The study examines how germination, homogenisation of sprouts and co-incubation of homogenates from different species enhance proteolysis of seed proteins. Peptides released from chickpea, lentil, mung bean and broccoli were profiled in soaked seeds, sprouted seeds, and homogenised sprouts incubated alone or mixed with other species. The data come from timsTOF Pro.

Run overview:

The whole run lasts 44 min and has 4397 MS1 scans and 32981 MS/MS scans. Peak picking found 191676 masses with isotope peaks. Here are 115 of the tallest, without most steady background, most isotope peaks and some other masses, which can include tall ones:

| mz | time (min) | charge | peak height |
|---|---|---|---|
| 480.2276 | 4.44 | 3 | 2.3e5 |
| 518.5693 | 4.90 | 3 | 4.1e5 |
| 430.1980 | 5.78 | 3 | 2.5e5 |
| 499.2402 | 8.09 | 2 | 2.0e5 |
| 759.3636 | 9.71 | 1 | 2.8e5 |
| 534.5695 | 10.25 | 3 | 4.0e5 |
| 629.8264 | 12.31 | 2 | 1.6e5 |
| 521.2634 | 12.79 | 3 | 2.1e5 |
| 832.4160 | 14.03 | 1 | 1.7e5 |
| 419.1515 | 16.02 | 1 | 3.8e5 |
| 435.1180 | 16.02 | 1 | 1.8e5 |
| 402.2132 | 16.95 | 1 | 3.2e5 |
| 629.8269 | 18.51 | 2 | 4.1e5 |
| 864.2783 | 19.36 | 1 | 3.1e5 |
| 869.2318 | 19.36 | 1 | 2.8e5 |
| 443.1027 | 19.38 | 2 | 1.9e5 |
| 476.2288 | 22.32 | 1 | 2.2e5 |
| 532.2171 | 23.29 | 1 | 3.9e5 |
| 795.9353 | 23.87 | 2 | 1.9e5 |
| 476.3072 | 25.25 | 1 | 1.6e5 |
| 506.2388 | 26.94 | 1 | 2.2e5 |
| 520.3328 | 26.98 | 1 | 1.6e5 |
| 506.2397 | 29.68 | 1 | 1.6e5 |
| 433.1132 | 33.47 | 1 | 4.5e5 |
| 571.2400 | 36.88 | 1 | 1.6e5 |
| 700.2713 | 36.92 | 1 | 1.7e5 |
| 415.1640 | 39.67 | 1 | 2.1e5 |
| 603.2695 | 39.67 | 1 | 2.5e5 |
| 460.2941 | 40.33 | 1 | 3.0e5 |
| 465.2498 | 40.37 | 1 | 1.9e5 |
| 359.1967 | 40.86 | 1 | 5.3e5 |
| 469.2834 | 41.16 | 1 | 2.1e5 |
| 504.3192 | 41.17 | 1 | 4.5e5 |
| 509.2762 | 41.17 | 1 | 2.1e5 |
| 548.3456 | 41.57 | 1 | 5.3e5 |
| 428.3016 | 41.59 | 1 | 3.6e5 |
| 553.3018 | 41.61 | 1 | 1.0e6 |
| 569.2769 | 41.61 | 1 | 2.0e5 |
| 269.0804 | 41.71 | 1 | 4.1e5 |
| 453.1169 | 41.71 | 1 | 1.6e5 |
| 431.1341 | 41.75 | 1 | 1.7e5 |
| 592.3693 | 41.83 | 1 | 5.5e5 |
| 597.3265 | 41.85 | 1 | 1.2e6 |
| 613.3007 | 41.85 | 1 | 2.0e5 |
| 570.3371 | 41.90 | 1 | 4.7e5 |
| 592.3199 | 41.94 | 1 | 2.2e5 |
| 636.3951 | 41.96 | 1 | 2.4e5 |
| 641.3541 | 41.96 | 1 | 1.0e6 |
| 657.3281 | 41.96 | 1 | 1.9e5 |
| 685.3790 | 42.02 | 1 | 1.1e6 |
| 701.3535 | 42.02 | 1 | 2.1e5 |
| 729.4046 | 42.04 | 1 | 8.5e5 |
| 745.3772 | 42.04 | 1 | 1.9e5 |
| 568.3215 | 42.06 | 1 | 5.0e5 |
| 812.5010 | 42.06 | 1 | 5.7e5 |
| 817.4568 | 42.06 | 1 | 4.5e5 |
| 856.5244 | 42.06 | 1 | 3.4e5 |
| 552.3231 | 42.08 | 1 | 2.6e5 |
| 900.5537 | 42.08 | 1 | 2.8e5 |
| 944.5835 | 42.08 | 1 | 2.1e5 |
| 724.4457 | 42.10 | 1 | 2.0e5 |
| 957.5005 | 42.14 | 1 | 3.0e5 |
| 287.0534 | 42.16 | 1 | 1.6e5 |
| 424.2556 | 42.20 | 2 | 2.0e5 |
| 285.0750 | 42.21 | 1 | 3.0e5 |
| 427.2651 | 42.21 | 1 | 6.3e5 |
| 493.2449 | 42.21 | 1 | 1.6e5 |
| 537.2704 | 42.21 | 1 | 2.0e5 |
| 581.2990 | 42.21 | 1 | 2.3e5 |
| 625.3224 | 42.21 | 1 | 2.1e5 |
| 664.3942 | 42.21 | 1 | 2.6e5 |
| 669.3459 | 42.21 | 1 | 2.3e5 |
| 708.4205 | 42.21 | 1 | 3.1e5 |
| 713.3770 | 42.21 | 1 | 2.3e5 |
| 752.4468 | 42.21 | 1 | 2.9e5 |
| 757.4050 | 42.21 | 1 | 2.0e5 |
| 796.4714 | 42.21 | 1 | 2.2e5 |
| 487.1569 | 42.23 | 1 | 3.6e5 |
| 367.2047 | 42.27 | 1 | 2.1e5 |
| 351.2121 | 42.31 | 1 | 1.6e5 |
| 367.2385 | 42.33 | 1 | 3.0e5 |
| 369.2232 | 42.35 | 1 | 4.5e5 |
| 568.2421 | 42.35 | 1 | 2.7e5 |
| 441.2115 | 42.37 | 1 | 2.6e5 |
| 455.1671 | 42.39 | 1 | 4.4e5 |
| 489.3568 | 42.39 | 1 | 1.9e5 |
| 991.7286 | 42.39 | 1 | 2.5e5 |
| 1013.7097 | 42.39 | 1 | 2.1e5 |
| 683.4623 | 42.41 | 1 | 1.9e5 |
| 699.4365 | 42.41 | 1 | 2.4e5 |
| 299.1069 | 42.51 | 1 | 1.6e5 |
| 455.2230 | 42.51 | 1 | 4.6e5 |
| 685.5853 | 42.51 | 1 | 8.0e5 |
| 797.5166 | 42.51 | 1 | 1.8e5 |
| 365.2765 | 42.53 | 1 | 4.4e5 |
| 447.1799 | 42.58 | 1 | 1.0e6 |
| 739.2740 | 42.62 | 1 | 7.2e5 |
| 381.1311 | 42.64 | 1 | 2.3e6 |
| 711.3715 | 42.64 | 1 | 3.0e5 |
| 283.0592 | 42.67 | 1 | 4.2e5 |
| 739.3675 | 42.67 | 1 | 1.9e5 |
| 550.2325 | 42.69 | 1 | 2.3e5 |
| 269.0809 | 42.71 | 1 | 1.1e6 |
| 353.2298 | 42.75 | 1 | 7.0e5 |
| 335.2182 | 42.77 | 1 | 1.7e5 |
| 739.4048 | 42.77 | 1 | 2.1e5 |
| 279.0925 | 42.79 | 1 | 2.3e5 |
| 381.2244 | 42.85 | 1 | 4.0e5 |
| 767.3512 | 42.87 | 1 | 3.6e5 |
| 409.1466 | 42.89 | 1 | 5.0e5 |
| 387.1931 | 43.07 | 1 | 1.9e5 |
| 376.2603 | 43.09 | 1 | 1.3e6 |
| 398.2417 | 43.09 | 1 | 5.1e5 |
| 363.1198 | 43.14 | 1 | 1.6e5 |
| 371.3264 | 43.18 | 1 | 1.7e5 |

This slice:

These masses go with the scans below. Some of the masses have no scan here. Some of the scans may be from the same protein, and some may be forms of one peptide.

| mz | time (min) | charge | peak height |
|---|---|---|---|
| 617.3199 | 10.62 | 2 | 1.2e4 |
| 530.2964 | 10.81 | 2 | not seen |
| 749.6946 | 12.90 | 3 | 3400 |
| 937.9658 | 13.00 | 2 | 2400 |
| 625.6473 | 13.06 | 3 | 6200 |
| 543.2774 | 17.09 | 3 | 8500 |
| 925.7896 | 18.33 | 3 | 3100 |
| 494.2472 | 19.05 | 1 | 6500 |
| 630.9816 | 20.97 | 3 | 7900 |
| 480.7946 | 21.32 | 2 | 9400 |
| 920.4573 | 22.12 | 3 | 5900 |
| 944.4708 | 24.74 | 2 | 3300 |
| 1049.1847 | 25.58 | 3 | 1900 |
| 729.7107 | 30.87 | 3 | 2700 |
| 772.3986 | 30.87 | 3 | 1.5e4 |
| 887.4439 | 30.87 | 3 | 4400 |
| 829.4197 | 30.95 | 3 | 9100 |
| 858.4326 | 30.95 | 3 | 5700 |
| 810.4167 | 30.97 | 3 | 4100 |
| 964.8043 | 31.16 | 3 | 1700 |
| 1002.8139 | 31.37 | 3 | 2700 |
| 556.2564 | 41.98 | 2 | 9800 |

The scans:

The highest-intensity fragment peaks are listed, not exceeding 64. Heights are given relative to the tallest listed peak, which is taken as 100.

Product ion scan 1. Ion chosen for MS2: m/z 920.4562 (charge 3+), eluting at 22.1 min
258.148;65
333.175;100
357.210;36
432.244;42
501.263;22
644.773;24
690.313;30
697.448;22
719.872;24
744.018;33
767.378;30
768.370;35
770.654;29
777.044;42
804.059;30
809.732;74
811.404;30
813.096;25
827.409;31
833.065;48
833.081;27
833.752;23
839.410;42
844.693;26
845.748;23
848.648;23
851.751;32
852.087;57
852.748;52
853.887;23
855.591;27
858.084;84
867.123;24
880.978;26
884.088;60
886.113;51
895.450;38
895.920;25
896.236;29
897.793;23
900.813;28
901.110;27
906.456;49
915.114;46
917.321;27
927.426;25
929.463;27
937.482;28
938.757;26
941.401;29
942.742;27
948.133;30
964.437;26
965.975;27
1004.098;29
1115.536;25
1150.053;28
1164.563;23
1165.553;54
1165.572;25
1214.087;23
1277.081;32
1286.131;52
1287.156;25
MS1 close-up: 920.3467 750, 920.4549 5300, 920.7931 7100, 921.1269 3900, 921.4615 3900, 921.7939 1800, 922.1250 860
Sequences that fit:
- VKKPIENMTSSGNQVDQGGGSNVVSGIG	60%
- anything else	40%
From: Seed biotin-containing protein SBP65 (LOC101504303, A0A1S2XET4), if the peptide is right
Assigned peaks: {"y4": 333.175, "y5": 432.244, "b23^2": 1164.563, "b24^2": 1214.087, "b26^2": 1286.131}

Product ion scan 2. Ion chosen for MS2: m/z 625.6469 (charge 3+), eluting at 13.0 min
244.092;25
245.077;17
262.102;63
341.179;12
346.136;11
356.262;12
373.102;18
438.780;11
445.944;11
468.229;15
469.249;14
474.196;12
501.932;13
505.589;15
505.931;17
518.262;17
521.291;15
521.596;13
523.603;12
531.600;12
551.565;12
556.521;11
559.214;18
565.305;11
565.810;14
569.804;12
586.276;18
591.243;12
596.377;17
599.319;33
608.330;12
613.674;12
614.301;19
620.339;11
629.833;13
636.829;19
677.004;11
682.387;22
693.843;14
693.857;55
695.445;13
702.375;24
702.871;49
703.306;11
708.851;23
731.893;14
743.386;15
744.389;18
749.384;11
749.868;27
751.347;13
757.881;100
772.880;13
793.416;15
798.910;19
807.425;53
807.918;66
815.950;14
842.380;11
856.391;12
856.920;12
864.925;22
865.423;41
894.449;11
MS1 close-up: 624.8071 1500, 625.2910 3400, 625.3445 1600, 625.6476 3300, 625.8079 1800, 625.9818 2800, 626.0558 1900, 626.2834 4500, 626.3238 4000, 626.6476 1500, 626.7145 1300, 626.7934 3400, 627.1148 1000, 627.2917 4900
Sequences that fit:
- VKKPIENMTSSGNQVDQ	99%
From: Seed biotin-containing protein SBP65 (LOC101504303, A0A1S2XET4)
Assigned peaks: {"y2-18": 244.092, "y2-17": 245.077, "y2": 262.102, "internal-SSGN": 346.136, "b3": 356.262, "b9^2": 521.291, "b11-18^2": 599.319, "b11^2": 608.330, "b12^2": 636.829, "b13^2": 693.857, "b6": 695.445, "b14-17^2": 749.384, "b14^2": 757.881, "b15-17^2": 798.910, "b15^2": 807.425, "b16^2": 864.925, "b16^2+i": 865.423}

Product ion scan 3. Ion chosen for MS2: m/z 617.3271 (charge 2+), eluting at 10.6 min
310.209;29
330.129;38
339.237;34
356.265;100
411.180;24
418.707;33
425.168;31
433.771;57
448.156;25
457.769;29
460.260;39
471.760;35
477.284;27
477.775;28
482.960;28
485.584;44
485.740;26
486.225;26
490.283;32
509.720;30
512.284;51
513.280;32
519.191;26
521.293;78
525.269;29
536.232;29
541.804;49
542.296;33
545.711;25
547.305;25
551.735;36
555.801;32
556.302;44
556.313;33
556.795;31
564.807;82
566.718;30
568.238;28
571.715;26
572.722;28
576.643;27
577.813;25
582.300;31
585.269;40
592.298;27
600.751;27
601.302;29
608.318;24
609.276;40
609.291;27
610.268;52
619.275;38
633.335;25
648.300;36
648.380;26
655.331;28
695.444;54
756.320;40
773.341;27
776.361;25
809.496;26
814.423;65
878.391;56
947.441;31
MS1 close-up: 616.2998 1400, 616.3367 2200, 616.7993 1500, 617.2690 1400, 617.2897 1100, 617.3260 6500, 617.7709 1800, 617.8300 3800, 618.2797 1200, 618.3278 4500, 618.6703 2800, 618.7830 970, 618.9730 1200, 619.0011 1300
Compared with scan 2, this peptide measures about 641.28 Da lighter. The peaks in common include scan 2's b3, b6 and b9^2.
Sequences that fit:
- VKKPIENMTSS	99%
From: Seed biotin-containing protein SBP65 (LOC101504303, A0A1S2XET4)
Assigned peaks: {"b3-17": 339.237, "b3": 356.265, "y4": 425.168, "b9-18^2": 512.284, "b9^2": 521.293, "b10-18^2": 555.801, "b10^2": 564.807, "internal-PIENM": 585.269, "p-18^2": 608.318, "b6": 695.444, "y8": 878.391}

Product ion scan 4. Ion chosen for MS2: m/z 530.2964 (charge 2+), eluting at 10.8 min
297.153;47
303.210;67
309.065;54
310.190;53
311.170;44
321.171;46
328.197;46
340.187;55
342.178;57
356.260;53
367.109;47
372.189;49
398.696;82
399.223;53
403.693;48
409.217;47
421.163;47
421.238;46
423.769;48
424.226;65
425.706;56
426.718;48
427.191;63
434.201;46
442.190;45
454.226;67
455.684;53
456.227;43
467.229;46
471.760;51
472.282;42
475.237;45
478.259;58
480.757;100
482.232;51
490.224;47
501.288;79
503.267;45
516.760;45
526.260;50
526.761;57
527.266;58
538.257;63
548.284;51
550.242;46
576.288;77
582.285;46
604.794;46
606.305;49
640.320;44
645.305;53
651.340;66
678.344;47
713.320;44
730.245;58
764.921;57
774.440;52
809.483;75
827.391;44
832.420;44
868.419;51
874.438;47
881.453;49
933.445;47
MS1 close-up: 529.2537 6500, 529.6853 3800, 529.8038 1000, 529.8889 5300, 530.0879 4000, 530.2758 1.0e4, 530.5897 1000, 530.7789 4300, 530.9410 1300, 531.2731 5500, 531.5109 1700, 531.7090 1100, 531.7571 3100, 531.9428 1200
Sequences that fit:
- VKKPIENMT	50%
- anything else	50%
From: Seed biotin-containing protein SBP65 (LOC101504303, A0A1S2XET4), if the peptide is right
Assigned peaks: {"b3": 356.260, "y8-18^2": 471.760, "y8^2": 480.757, "b7": 809.483, "y7": 832.420}

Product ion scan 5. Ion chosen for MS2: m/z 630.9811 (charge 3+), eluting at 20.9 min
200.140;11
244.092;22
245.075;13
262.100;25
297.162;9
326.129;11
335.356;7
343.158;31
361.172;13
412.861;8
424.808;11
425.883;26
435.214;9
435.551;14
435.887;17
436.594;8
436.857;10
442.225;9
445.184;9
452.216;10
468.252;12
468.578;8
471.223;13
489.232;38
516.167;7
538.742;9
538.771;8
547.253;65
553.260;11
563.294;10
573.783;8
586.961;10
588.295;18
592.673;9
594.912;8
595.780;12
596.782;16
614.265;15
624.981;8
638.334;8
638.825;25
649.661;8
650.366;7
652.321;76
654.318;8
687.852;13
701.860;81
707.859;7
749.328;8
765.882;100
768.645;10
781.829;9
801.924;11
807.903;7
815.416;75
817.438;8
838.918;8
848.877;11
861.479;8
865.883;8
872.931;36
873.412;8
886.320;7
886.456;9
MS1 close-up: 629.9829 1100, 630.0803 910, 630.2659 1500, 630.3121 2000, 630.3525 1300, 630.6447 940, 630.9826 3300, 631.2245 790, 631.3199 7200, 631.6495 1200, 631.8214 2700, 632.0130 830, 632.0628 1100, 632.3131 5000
Compared with scan 2, the neutral mass is about 16.00 Da heavier. Shared peaks include that scan's y2. Shifted by that mass, divided by the ion's charge: that scan's b13^2 to 701.860, b14^2 to 765.882, b15^2 to 815.416, b16^2 to 872.931.
Sequences that fit:
- VKKPIENM[+15.9949]TSSGNQVDQ	90%
From: Seed biotin-containing protein SBP65 (LOC101504303, A0A1S2XET4)
Assigned peaks: {"y2-18": 244.092, "y2-17": 245.075, "y2": 262.100, "y3-18": 343.158, "y3": 361.172, "y4-18": 471.223, "y4": 489.232, "p-18^3": 624.981, "b13^2": 701.860, "b14^2": 765.882, "b15^2": 815.416, "b16^2": 872.931}

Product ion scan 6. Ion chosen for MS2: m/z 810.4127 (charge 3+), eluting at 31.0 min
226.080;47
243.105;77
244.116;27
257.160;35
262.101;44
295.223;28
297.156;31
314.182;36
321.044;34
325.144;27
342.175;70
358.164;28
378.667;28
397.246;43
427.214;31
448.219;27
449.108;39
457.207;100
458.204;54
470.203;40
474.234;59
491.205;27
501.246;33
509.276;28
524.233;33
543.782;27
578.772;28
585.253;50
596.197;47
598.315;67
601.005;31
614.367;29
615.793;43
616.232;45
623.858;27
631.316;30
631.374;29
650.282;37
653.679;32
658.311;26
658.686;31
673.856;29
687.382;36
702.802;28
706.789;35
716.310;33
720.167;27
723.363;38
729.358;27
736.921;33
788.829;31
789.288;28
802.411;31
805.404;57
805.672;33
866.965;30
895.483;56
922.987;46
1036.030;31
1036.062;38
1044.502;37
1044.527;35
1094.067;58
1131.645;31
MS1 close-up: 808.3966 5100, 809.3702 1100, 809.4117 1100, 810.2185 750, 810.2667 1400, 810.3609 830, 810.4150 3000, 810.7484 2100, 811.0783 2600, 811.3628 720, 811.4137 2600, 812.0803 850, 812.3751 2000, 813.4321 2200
Sequences that fit:
- NQVDQGGGSNVVSGIGETVGKLGEK	90%
From: Seed biotin-containing protein SBP65 (LOC101504303, A0A1S2XET4)
Assigned peaks: {"b2-17": 226.080, "b2": 243.105, "a3": 314.182, "b3-17": 325.144, "b3": 342.175, "b4": 457.207, "y10^2": 509.276, "b5": 585.253, "y6": 631.374, "y14^2": 687.382, "y15^2": 736.921, "y20^2": 922.987, "y22-17^2": 1036.030, "y22^2": 1044.527, "y23^2": 1094.067}

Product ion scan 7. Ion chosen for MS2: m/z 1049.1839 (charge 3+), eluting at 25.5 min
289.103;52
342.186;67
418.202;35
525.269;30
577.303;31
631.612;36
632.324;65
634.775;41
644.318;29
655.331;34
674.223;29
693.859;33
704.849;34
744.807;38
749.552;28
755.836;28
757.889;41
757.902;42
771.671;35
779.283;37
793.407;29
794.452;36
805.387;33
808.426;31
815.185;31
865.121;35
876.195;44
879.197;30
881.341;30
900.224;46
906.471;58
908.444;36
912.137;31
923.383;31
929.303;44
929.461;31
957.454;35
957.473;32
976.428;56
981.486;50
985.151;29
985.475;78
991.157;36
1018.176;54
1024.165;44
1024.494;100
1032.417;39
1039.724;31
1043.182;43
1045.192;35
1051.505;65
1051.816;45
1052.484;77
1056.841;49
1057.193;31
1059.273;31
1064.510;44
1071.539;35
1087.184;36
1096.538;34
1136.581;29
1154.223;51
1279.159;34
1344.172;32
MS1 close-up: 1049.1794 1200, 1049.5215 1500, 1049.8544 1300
Sequences that fit:
- VKKPIENMTSSGNQVDQGGGSNVVSGIGETVG	60%
- anything else	40%
From: Seed biotin-containing protein SBP65 (LOC101504303, A0A1S2XET4), if the peptide is right
Assigned peaks: {"y7": 632.324, "b13^2": 693.859, "b14^2": 757.889, "b18^2": 957.473, "p-18^3": 1043.182}

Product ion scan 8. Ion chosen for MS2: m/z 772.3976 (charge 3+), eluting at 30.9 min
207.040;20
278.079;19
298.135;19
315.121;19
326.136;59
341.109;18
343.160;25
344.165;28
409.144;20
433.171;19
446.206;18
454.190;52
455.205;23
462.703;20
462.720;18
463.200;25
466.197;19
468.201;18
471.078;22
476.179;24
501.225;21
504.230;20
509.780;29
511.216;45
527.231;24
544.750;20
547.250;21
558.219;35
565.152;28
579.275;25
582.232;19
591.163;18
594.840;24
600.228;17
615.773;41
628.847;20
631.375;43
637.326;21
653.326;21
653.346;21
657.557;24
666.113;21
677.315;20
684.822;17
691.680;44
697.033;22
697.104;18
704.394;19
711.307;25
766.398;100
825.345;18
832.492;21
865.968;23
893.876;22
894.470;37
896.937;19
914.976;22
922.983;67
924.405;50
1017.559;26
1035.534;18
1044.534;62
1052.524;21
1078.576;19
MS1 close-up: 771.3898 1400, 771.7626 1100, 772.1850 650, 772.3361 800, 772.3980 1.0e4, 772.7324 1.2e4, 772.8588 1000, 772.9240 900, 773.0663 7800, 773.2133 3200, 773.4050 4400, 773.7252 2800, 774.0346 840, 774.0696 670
Compared with scan 6, the neutral mass is about 114.05 Da lighter. Recurring here: scan 6's y6, y20^2 and y22^2. Shifted by that mass: that scan's b4 to 343.160 (b3 here).
Sequences that fit:
- QVDQGGGSNVVSGIGETVGKLGEK	90%
From: Seed biotin-containing protein SBP65 (LOC101504303, A0A1S2XET4)
Assigned peaks: {"b3-17": 326.136, "b3": 343.160, "b4-17": 454.190, "b5-17": 511.216, "y13-18^2": 628.847, "y6": 631.375, "b8-18": 711.307, "p-18^3": 766.398, "b9-18": 825.345, "y18^2": 865.968, "y19^2": 894.470, "y20^2": 922.983, "b10-18": 924.405, "y10": 1017.559, "y22-18^2": 1035.534, "y22^2": 1044.534}

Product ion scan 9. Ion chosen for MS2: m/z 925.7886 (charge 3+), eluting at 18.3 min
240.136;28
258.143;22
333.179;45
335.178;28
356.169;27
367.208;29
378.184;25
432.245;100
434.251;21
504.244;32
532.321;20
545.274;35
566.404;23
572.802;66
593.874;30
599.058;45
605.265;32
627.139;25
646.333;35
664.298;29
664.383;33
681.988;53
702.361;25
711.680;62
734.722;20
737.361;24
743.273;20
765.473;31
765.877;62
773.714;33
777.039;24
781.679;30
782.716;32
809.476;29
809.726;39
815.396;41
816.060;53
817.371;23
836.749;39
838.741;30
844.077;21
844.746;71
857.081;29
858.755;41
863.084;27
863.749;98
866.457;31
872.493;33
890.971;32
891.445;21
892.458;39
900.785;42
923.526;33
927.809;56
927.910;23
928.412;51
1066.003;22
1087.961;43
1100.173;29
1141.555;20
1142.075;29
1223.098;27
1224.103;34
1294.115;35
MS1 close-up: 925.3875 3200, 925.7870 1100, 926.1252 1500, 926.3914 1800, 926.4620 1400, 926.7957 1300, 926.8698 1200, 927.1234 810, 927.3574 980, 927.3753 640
Sequences that fit:
- VKKPIENM[+15.9949]TSSGNQVDQGGGSNVVSGIG	90%
From: Seed biotin-containing protein SBP65 (LOC101504303, A0A1S2XET4)
Assigned peaks: {"y4": 333.179, "y5": 432.245, "b5": 566.404, "b10^2": 572.802, "b14^2": 765.877, "b7": 809.476, "b21^2": 1066.003, "b26^2": 1294.115}

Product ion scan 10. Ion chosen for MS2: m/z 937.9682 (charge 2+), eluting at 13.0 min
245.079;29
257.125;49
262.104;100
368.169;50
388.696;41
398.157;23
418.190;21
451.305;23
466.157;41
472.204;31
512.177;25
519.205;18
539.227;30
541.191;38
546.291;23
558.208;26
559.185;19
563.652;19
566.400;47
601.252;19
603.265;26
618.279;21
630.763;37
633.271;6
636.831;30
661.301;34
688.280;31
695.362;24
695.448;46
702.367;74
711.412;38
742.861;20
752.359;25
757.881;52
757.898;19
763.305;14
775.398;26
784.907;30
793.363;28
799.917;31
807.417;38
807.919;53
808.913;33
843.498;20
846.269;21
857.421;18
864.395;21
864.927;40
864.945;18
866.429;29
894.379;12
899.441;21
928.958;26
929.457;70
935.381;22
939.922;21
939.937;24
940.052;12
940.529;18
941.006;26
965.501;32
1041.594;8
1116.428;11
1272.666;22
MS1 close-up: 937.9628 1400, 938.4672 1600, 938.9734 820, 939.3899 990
The same neutral mass as scan 2, at another charge and at about the same time. Recurring here: that scan's b6, b12^2, b14^2, b15^2, b16^2 and y2.
Sequences that fit:
- VKKPIENMTSSGNQVDQ	99%
From: Seed biotin-containing protein SBP65 (LOC101504303, A0A1S2XET4)
Assigned peaks: {"y2-17": 245.079, "y2": 262.104, "y4-17": 472.204, "b5": 566.400, "y5": 603.265, "b12^2": 636.831, "b6": 695.448, "b14^2": 757.881, "b15^2": 807.417, "b15^2+i": 807.919, "b16^2": 864.927, "p-18^2": 928.958, "p-17^2": 929.457, "b8": 940.529, "b9": 1041.594, "b12": 1272.666}

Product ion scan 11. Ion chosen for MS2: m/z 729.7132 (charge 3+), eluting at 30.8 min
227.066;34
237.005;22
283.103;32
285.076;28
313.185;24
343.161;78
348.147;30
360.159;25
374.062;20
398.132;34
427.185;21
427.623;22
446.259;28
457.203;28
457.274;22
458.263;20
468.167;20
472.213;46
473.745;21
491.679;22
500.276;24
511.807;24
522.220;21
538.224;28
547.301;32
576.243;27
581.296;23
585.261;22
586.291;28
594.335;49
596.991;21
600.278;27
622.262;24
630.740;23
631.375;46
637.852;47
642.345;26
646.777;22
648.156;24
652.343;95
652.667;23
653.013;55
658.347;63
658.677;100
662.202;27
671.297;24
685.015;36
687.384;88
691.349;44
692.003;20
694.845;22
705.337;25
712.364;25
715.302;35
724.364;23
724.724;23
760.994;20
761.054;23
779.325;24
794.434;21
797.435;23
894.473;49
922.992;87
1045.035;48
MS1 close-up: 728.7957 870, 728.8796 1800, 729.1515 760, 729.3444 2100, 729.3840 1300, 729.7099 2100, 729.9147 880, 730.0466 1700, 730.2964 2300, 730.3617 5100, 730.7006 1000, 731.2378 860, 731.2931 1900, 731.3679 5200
Relative to scan 8, the neutral mass is about 128.05 Da lighter. Recurring here: that scan's y6, y19^2 and y20^2.
Sequences that fit:
- VDQGGGSNVVSGIGETVGKLGEK	90%
From: Seed biotin-containing protein SBP65 (LOC101504303, A0A1S2XET4)
Assigned peaks: {"internal-NVV": 313.185, "b3": 343.161, "y4": 446.259, "b5": 457.203, "y10-18^2": 500.276, "y12^2": 594.335, "y6": 631.375, "y13^2": 637.852, "y21^3": 658.347, "y21^3+i": 658.677, "y14^2": 687.384, "b8": 715.302, "y19^2": 894.473, "y20^2": 922.992}

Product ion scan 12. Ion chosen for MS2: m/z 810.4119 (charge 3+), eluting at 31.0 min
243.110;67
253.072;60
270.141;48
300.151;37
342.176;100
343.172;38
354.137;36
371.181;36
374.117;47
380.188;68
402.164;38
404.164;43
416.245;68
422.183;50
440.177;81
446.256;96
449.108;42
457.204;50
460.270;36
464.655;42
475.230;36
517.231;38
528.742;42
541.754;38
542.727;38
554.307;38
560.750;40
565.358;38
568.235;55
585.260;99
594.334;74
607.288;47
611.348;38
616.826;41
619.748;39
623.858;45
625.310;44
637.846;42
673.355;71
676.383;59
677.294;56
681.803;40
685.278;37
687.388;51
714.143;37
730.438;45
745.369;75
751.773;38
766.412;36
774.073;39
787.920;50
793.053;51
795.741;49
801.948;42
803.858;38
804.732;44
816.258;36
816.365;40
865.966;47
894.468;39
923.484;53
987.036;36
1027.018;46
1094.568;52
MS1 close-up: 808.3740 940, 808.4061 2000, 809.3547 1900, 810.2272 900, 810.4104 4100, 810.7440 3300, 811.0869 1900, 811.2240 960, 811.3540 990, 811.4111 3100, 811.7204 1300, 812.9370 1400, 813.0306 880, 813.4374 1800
Same precursor as scan 6 and at about the same time. The peaks in common include scan 6's b2, b3, b4, b5 and y14^2.
Sequences that fit:
- NQVDQGGGSNVVSGIGETVGKLGEK	99%
From: Seed biotin-containing protein SBP65 (LOC101504303, A0A1S2XET4)
Assigned peaks: {"b2": 243.110, "b3": 342.176, "y8^2": 416.245, "b4-17": 440.177, "y4": 446.256, "b4": 457.204, "b5-17": 568.235, "b5": 585.260, "y12^2": 594.334, "y13^2": 637.846, "y14^2": 687.388, "y7": 730.438, "p-17^3": 804.732, "y18^2": 865.966, "y19^2": 894.468, "y21^2": 987.036}

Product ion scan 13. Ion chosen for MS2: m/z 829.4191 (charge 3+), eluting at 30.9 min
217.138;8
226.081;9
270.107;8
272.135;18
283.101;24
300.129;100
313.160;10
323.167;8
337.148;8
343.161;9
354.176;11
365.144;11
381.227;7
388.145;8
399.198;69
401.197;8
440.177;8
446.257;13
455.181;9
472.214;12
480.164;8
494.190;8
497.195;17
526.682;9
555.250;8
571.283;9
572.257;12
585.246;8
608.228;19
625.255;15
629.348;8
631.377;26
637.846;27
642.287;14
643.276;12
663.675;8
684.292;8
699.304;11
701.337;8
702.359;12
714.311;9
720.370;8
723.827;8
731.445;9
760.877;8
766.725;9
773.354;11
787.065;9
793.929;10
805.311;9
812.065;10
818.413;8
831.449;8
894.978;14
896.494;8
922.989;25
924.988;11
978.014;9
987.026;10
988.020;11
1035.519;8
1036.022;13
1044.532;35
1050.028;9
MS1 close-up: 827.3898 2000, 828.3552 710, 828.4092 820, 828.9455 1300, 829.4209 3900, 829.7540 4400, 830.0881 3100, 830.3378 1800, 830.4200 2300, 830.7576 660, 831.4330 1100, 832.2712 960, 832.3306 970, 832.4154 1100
Relative to scan 6, this peptide measures about 57.02 Da heavier. The two peak together, so the shorter may have broken off the longer in the ion source. Shared peaks include that scan's y6, y20^2 and y22^2. Shifted by that mass: that scan's b2 to 300.129 (b3 here), b3 to 399.198 (b4 here), b5 to 642.287 (b6 here).
Sequences that fit:
- GNQVDQGGGSNVVSGIGETVGKLGEK	90%
From: Seed biotin-containing protein SBP65 (LOC101504303, A0A1S2XET4)
Assigned peaks: {"a3": 272.135, "b3-17": 283.101, "b3": 300.129, "internal-QVD": 343.161, "b4": 399.198, "y4": 446.257, "b5-17": 497.195, "b6-17": 625.255, "y13-17^2": 629.348, "y6": 631.377, "y13^2": 637.846, "b6": 642.287, "b7": 699.304, "y16^2": 793.929, "y20^2": 922.989, "y21-18^2": 978.014, "y21^2": 987.026, "y22-18^2": 1035.519, "y22-17^2": 1036.022, "y22^2": 1044.532}

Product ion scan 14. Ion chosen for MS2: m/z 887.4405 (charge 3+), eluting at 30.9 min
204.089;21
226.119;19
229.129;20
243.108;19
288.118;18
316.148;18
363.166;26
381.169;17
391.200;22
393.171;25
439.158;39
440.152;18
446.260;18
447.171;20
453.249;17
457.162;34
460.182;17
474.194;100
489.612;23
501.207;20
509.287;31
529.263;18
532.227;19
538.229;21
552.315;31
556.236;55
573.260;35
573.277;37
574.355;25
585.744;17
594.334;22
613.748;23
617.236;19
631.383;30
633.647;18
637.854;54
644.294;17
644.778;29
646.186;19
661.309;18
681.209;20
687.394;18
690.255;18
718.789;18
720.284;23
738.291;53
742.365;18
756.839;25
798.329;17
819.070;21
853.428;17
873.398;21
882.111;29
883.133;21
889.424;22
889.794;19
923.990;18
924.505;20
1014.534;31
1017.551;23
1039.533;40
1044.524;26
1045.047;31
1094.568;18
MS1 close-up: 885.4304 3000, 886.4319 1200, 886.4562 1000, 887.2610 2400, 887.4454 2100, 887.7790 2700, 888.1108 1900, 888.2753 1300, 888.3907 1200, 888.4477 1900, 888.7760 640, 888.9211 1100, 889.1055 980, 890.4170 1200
Against scan 13, this peptide measures about 174.06 Da heavier. Recurring here: scan 13's y4, y6, y13^2 and y22^2. Shifted by that mass: scan 13's b3 to 474.194 (b5 here), b4 to 573.260 (b6 here).
Sequences that fit:
- SSGNQVDQGGGSNVVSGIGETVGKLGEK	90%
From: Seed biotin-containing protein SBP65 (LOC101504303, A0A1S2XET4)
Assigned peaks: {"internal-QGG": 243.108, "internal-GET": 288.118, "y3-17": 316.148, "y4": 446.260, "b5-17": 457.162, "b5": 474.194, "y10^2": 509.287, "b6-17": 556.236, "b6": 573.260, "y5": 574.355, "y12^2": 594.334, "y6": 631.383, "y13^2": 637.854, "y14^2": 687.394, "b8-18": 798.329, "y10": 1017.551, "y22^2": 1044.524}

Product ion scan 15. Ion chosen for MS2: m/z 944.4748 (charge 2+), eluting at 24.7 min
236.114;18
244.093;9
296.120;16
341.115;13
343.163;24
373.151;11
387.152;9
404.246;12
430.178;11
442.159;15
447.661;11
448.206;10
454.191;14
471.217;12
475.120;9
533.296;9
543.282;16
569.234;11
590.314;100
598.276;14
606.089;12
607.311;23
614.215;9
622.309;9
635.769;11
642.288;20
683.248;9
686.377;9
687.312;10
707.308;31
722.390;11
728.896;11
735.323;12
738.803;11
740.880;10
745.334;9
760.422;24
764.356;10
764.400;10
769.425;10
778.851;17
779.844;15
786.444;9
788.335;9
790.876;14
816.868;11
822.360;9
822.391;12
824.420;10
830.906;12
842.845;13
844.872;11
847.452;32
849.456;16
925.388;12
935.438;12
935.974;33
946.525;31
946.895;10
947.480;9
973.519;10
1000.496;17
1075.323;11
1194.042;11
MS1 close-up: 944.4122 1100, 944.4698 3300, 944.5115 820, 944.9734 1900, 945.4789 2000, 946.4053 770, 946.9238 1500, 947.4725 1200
Against scan 8, this peptide measures about 427.24 Da lighter. Shared peaks include that scan's b3. Moved by the same mass, divided by the ion's charge: that scan's y10 to 590.314 (y6 here), y22^2 to 830.906 (y18^2 here).
Sequences that fit:
- QVDQGGGSNVVSGIGETVGK	99%
From: Seed biotin-containing protein SBP65 (LOC101504303, A0A1S2XET4)
Assigned peaks: {"b3": 343.163, "y4": 404.246, "b4-17": 454.191, "b4": 471.217, "y5": 533.296, "y6": 590.314, "b7": 642.288, "y7-17": 686.377, "y8": 760.422, "y17-18^2": 764.400, "y18-17^2": 822.391, "y18^2": 830.906, "y9": 847.452, "b10-17": 925.388, "p-17^2": 935.974, "y10": 946.525}

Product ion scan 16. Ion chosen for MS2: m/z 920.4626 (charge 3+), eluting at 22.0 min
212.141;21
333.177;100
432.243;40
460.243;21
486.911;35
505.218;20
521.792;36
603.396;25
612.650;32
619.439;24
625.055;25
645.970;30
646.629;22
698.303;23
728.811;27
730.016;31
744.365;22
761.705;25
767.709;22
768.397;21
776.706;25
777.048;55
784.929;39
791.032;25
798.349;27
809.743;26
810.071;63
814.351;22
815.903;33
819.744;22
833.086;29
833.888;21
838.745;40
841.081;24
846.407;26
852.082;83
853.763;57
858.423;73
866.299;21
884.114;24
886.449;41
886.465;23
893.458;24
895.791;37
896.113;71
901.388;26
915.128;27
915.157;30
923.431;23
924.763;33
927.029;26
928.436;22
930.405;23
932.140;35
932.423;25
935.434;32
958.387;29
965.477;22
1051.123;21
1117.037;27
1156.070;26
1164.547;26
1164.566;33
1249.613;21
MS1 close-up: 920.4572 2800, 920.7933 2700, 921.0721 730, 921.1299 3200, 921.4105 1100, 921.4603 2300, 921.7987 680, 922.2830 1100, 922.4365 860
Sequences that fit:
- VKKPIENMTSSGNQVDQGGGSNVVSGIG	60%
- anything else	40%
From: Seed biotin-containing protein SBP65 (LOC101504303, A0A1S2XET4), if the peptide is right
Assigned peaks: {"y4": 333.177, "y5": 432.243, "b23-17^2": 1156.070, "b23^2": 1164.566}

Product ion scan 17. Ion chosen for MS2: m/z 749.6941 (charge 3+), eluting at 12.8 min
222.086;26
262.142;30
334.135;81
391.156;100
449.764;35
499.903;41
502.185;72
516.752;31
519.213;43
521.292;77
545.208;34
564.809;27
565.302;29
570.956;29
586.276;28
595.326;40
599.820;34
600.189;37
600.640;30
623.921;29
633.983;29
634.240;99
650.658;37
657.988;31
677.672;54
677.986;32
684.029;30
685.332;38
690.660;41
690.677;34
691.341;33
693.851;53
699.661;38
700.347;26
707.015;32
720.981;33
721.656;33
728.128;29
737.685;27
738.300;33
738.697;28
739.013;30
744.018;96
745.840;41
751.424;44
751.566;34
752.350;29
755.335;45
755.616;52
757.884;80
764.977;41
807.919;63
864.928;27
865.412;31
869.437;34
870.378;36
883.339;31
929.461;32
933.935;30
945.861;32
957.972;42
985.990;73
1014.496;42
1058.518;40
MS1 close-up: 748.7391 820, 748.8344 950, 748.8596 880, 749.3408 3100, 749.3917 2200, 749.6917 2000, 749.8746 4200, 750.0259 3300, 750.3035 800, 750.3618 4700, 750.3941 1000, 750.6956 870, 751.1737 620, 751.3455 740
Against scan 10, the neutral mass is about 372.14 Da heavier. The peaks in common include scan 10's b14^2 and b16^2. Moved by the same mass: that scan's y2 to 634.240 (y7 here).
Sequences that fit:
- VKKPIENMTSSGNQVDQGGGSN	90%
From: Seed biotin-containing protein SBP65 (LOC101504303, A0A1S2XET4)
Assigned peaks: {"y4": 334.135, "y5": 391.156, "y6-17": 502.185, "y6": 519.213, "b9^2": 521.292, "b10^2": 564.809, "y7": 634.240, "b13-17^2": 685.332, "b13^2": 693.851, "p-17^3": 744.018, "b14^2": 757.884, "b16^2": 864.928, "b19^2": 985.990, "b20^2": 1014.496}

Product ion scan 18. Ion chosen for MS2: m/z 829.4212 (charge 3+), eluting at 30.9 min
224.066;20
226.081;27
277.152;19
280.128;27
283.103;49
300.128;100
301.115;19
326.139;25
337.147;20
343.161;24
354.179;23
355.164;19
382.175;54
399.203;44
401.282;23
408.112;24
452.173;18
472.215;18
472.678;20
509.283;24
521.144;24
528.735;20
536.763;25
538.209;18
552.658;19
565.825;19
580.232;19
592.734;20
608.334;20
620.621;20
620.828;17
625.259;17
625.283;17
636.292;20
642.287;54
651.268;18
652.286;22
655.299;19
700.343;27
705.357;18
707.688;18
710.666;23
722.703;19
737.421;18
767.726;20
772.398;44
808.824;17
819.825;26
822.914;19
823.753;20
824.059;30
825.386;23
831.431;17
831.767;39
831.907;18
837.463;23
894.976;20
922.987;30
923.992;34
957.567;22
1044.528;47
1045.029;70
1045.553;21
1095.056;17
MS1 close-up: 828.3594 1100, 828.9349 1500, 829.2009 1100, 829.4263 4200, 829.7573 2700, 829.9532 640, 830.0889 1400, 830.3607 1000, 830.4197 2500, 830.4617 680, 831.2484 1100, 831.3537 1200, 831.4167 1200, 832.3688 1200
Same precursor as scan 13 and at about the same time. Recurring here: scan 13's b3, b4, b6, y20^2 and y22^2.
Sequences that fit:
- GNQVDQGGGSNVVSGIGETVGKLGEK	60%
- anything else	40%
From: Seed biotin-containing protein SBP65 (LOC101504303, A0A1S2XET4), if the peptide is right
Assigned peaks: {"b3-17": 283.103, "b3": 300.128, "internal-DQG": 301.115, "internal-QVD": 343.161, "b4-17": 382.175, "b4": 399.203, "y10^2": 509.283, "y11^2": 565.825, "b6-17": 625.259, "b6": 642.287, "y24^3": 772.398, "p-17^3": 823.753, "y17^2": 837.463, "y20^2": 922.987, "y22^2": 1044.528, "y22^2+i": 1045.029}

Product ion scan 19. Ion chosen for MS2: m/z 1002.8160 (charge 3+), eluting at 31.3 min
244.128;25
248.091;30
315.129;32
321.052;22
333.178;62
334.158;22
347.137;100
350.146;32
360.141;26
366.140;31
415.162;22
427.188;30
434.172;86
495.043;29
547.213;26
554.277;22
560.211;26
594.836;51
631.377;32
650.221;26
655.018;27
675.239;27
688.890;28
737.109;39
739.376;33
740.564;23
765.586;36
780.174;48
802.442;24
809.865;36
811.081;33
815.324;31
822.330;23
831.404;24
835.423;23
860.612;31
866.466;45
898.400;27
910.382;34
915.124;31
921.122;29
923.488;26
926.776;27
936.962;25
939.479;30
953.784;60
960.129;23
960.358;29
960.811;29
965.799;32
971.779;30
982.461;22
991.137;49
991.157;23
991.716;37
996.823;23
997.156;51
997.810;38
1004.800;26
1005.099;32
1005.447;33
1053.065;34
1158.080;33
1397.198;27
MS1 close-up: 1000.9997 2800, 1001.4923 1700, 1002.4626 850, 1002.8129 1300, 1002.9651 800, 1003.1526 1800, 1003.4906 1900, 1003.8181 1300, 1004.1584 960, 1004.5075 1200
Sequences that fit:
- NMTSSGNQVDQGGGSNVVSGIGETVGKLGEK	60%
- anything else	40%
From: Seed biotin-containing protein SBP65 (LOC101504303, A0A1S2XET4), if the peptide is right
Assigned peaks: {"internal-VSG": 244.128, "y3": 333.178, "b3": 347.137, "b4": 434.172, "b6-18": 560.211, "y6": 631.377, "b7-17": 675.239, "y29^3": 921.122, "p-18^3": 996.823, "p-17^3": 997.156, "y24^2": 1158.080}

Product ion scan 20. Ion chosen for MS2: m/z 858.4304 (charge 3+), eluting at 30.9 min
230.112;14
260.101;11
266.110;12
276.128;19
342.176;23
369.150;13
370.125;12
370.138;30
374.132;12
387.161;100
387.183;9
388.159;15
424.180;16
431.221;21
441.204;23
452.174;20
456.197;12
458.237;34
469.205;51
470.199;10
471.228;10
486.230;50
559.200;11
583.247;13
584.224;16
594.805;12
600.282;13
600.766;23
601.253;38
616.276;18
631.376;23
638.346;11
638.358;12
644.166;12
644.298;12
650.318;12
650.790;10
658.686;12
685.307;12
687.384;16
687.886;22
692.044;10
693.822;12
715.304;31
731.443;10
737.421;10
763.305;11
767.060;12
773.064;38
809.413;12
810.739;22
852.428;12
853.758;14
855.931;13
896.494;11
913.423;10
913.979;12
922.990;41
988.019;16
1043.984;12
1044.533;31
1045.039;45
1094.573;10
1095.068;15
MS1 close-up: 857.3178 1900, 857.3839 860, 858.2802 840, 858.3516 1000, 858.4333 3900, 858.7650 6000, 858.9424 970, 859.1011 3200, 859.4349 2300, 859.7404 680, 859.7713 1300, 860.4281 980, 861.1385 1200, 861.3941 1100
Compared with scan 14, this peptide measures about 87.03 Da lighter. Recurring here: that scan's y6, y14^2 and y22^2. Shifted by that mass: that scan's b5 to 387.161 (b4 here), b6 to 486.230 (b5 here).
Sequences that fit:
- SGNQVDQGGGSNVVSGIGETVGKLGEK	60%
- anything else	40%
From: Seed biotin-containing protein SBP65 (LOC101504303, A0A1S2XET4), if the peptide is right
Assigned peaks: {"internal-NQV": 342.176, "b4-18": 369.150, "b4-17": 370.138, "b4": 387.161, "a5": 458.237, "b5-17": 469.205, "b5": 486.230, "b6-18": 583.247, "b6-17": 584.224, "b6": 601.253, "y6": 631.376, "y14^2": 687.384, "y14^2+i": 687.886, "p-18^3": 852.428, "y20-18^2": 913.979, "y20^2": 922.990, "y22^2": 1044.533, "y22^2+i": 1045.039}

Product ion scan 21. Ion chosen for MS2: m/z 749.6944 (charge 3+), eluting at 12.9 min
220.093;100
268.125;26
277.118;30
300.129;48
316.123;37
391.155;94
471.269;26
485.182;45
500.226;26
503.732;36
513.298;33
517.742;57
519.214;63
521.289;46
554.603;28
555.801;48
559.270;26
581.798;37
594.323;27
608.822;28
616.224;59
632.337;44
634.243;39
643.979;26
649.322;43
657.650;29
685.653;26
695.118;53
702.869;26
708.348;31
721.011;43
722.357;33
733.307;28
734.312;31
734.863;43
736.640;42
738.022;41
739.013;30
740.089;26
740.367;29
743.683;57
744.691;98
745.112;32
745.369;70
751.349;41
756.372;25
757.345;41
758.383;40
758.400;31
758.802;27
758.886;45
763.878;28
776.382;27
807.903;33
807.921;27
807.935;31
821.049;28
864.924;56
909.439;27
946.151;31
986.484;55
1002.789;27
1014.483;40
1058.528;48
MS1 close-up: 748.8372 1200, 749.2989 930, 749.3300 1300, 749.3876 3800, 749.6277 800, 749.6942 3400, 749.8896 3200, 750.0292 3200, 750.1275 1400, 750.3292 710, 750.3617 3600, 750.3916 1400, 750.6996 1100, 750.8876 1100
The same precursor as scan 17 and at about the same time. The peaks in common include scan 17's b9^2, b16^2, b20^2, y5, y6 and y7.
Sequences that fit:
- VKKPIENMTSSGNQVDQGGGSN	90%
From: Seed biotin-containing protein SBP65 (LOC101504303, A0A1S2XET4)
Assigned peaks: {"y2": 220.093, "y3": 277.118, "internal-GNQ": 300.129, "y4-18": 316.123, "y5": 391.155, "y6": 519.214, "b9^2": 521.289, "b10-18^2": 555.801, "y7-18": 616.224, "y7": 634.243, "y8": 733.307, "p-18^3": 743.683, "b16^2": 864.924, "b20^2": 1014.483}

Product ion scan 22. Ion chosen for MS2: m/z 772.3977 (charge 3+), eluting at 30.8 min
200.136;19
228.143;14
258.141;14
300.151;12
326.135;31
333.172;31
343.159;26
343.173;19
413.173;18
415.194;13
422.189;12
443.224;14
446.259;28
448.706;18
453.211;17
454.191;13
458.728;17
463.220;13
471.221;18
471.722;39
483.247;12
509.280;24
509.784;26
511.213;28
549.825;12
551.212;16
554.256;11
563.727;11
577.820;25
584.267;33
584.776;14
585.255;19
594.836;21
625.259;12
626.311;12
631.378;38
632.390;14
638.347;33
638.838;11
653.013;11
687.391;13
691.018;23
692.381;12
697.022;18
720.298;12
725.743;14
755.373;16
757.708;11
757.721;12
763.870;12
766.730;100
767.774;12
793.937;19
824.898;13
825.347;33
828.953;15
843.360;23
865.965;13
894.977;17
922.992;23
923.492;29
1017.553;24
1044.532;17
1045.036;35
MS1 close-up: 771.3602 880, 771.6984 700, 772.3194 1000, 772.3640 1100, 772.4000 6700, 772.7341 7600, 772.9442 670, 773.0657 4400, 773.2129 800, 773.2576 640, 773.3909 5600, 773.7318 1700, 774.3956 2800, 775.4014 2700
The same precursor as scan 8 and at about the same time. Recurring here: that scan's b3, y6, y10, y18^2, y20^2 and y22^2.
Sequences that fit:
- QVDQGGGSNVVSGIGETVGKLGEK	90%
From: Seed biotin-containing protein SBP65 (LOC101504303, A0A1S2XET4)
Assigned peaks: {"a2": 200.136, "y2-18": 258.141, "b3-17": 326.135, "y3": 333.172, "b3": 343.159, "a4": 443.224, "y4": 446.259, "b4-18": 453.211, "b4-17": 454.191, "b4": 471.221, "y10^2": 509.280, "y10^2+i": 509.784, "b5-17": 511.213, "b6": 585.255, "b7-17": 625.259, "y6": 631.378, "y14^2": 687.391, "p-17^3": 766.730, "y16^2": 793.937, "b9-18": 825.347, "y17-17^2": 828.953, "b9": 843.360, "y18^2": 865.965, "y20^2": 922.992, "y20^2+i": 923.492, "y10": 1017.553, "y22^2": 1044.532, "y22^2+i": 1045.036}

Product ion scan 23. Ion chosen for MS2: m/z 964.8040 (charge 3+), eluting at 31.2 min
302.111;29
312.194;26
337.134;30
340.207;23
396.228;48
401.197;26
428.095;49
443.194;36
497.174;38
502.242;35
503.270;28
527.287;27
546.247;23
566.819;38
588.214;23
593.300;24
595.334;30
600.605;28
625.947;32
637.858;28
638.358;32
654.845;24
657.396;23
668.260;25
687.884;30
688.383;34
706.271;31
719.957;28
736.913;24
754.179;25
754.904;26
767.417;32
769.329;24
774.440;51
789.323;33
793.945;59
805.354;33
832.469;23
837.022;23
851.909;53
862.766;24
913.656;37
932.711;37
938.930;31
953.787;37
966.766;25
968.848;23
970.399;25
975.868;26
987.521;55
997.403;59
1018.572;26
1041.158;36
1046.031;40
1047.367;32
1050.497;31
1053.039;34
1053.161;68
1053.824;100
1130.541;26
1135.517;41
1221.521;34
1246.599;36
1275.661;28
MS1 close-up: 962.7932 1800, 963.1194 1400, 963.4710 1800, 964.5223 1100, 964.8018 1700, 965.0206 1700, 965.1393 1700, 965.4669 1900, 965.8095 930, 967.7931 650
Against scan 14, this peptide measures about 232.09 Da heavier. Shared peaks include scan 14's y13^2. Moved by the same mass: that scan's b5 to 706.271 (b7 here), b6 to 805.354 (b8 here).
Sequences that fit:
- MTSSGNQVDQGGGSNVVSGIGETVGKLGEK	60%
- anything else	40%
From: Seed biotin-containing protein SBP65 (LOC101504303, A0A1S2XET4), if the peptide is right
Assigned peaks: {"b3-18": 302.111, "y13^2": 637.858, "y13^2+i": 638.358, "b7": 706.271, "y15^2": 736.913, "y16^2": 793.945, "b8": 805.354}

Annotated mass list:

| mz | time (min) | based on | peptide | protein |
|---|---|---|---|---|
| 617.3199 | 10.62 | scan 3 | VKKPIENMTSS | Seed biotin-containing protein SBP65 (A0A1S2XET4) |
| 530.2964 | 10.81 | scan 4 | VKKPIENMT (uncertain) | Seed biotin-containing protein SBP65 (A0A1S2XET4), if the peptide is right |
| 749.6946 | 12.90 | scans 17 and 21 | VKKPIENMTSSGNQVDQGGGSN | Seed biotin-containing protein SBP65 (A0A1S2XET4) |
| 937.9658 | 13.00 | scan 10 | VKKPIENMTSSGNQVDQ | Seed biotin-containing protein SBP65 (A0A1S2XET4) |
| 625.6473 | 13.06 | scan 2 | VKKPIENMTSSGNQVDQ | Seed biotin-containing protein SBP65 (A0A1S2XET4) |
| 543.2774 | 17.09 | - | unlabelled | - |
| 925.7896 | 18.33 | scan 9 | VKKPIENM[+15.9949]TSSGNQVDQGGGSNVVSGIG | Seed biotin-containing protein SBP65 (A0A1S2XET4) |
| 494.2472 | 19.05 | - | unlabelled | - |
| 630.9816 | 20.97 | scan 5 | VKKPIENM[+15.9949]TSSGNQVDQ | Seed biotin-containing protein SBP65 (A0A1S2XET4) |
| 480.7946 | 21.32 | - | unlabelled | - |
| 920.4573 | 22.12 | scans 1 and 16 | VKKPIENMTSSGNQVDQGGGSNVVSGIG (uncertain) | Seed biotin-containing protein SBP65 (A0A1S2XET4), if the peptide is right |
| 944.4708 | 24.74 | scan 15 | QVDQGGGSNVVSGIGETVGK | Seed biotin-containing protein SBP65 (A0A1S2XET4) |
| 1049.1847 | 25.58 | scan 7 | VKKPIENMTSSGNQVDQGGGSNVVSGIGETVG (uncertain) | Seed biotin-containing protein SBP65 (A0A1S2XET4), if the peptide is right |
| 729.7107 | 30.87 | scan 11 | VDQGGGSNVVSGIGETVGKLGEK | Seed biotin-containing protein SBP65 (A0A1S2XET4) |
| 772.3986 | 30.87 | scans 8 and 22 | QVDQGGGSNVVSGIGETVGKLGEK | Seed biotin-containing protein SBP65 (A0A1S2XET4) |
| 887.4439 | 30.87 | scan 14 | SSGNQVDQGGGSNVVSGIGETVGKLGEK | Seed biotin-containing protein SBP65 (A0A1S2XET4) |
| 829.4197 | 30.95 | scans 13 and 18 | GNQVDQGGGSNVVSGIGETVGKLGEK | Seed biotin-containing protein SBP65 (A0A1S2XET4) |
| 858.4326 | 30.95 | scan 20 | SGNQVDQGGGSNVVSGIGETVGKLGEK (uncertain) | Seed biotin-containing protein SBP65 (A0A1S2XET4), if the peptide is right |
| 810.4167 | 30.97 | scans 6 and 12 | NQVDQGGGSNVVSGIGETVGKLGEK | Seed biotin-containing protein SBP65 (A0A1S2XET4) |
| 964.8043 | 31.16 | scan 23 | MTSSGNQVDQGGGSNVVSGIGETVGKLGEK (uncertain) | Seed biotin-containing protein SBP65 (A0A1S2XET4), if the peptide is right |
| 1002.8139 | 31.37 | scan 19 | NMTSSGNQVDQGGGSNVVSGIGETVGKLGEK (uncertain) | Seed biotin-containing protein SBP65 (A0A1S2XET4), if the peptide is right |
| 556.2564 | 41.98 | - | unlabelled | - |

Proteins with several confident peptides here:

- Scans 2, 3, 5, 6, 8, 9, 10, 11, 12, 13, 14, 15, 17, 21 and 22: 10 peptides of Seed biotin-containing protein SBP65 (LOC101504303, A0A1S2XET4). These scans cover residues 507-543 of its 667 residues. Scans 1, 4, 7, 16, 18, 19, 20 and 23 may belong here too.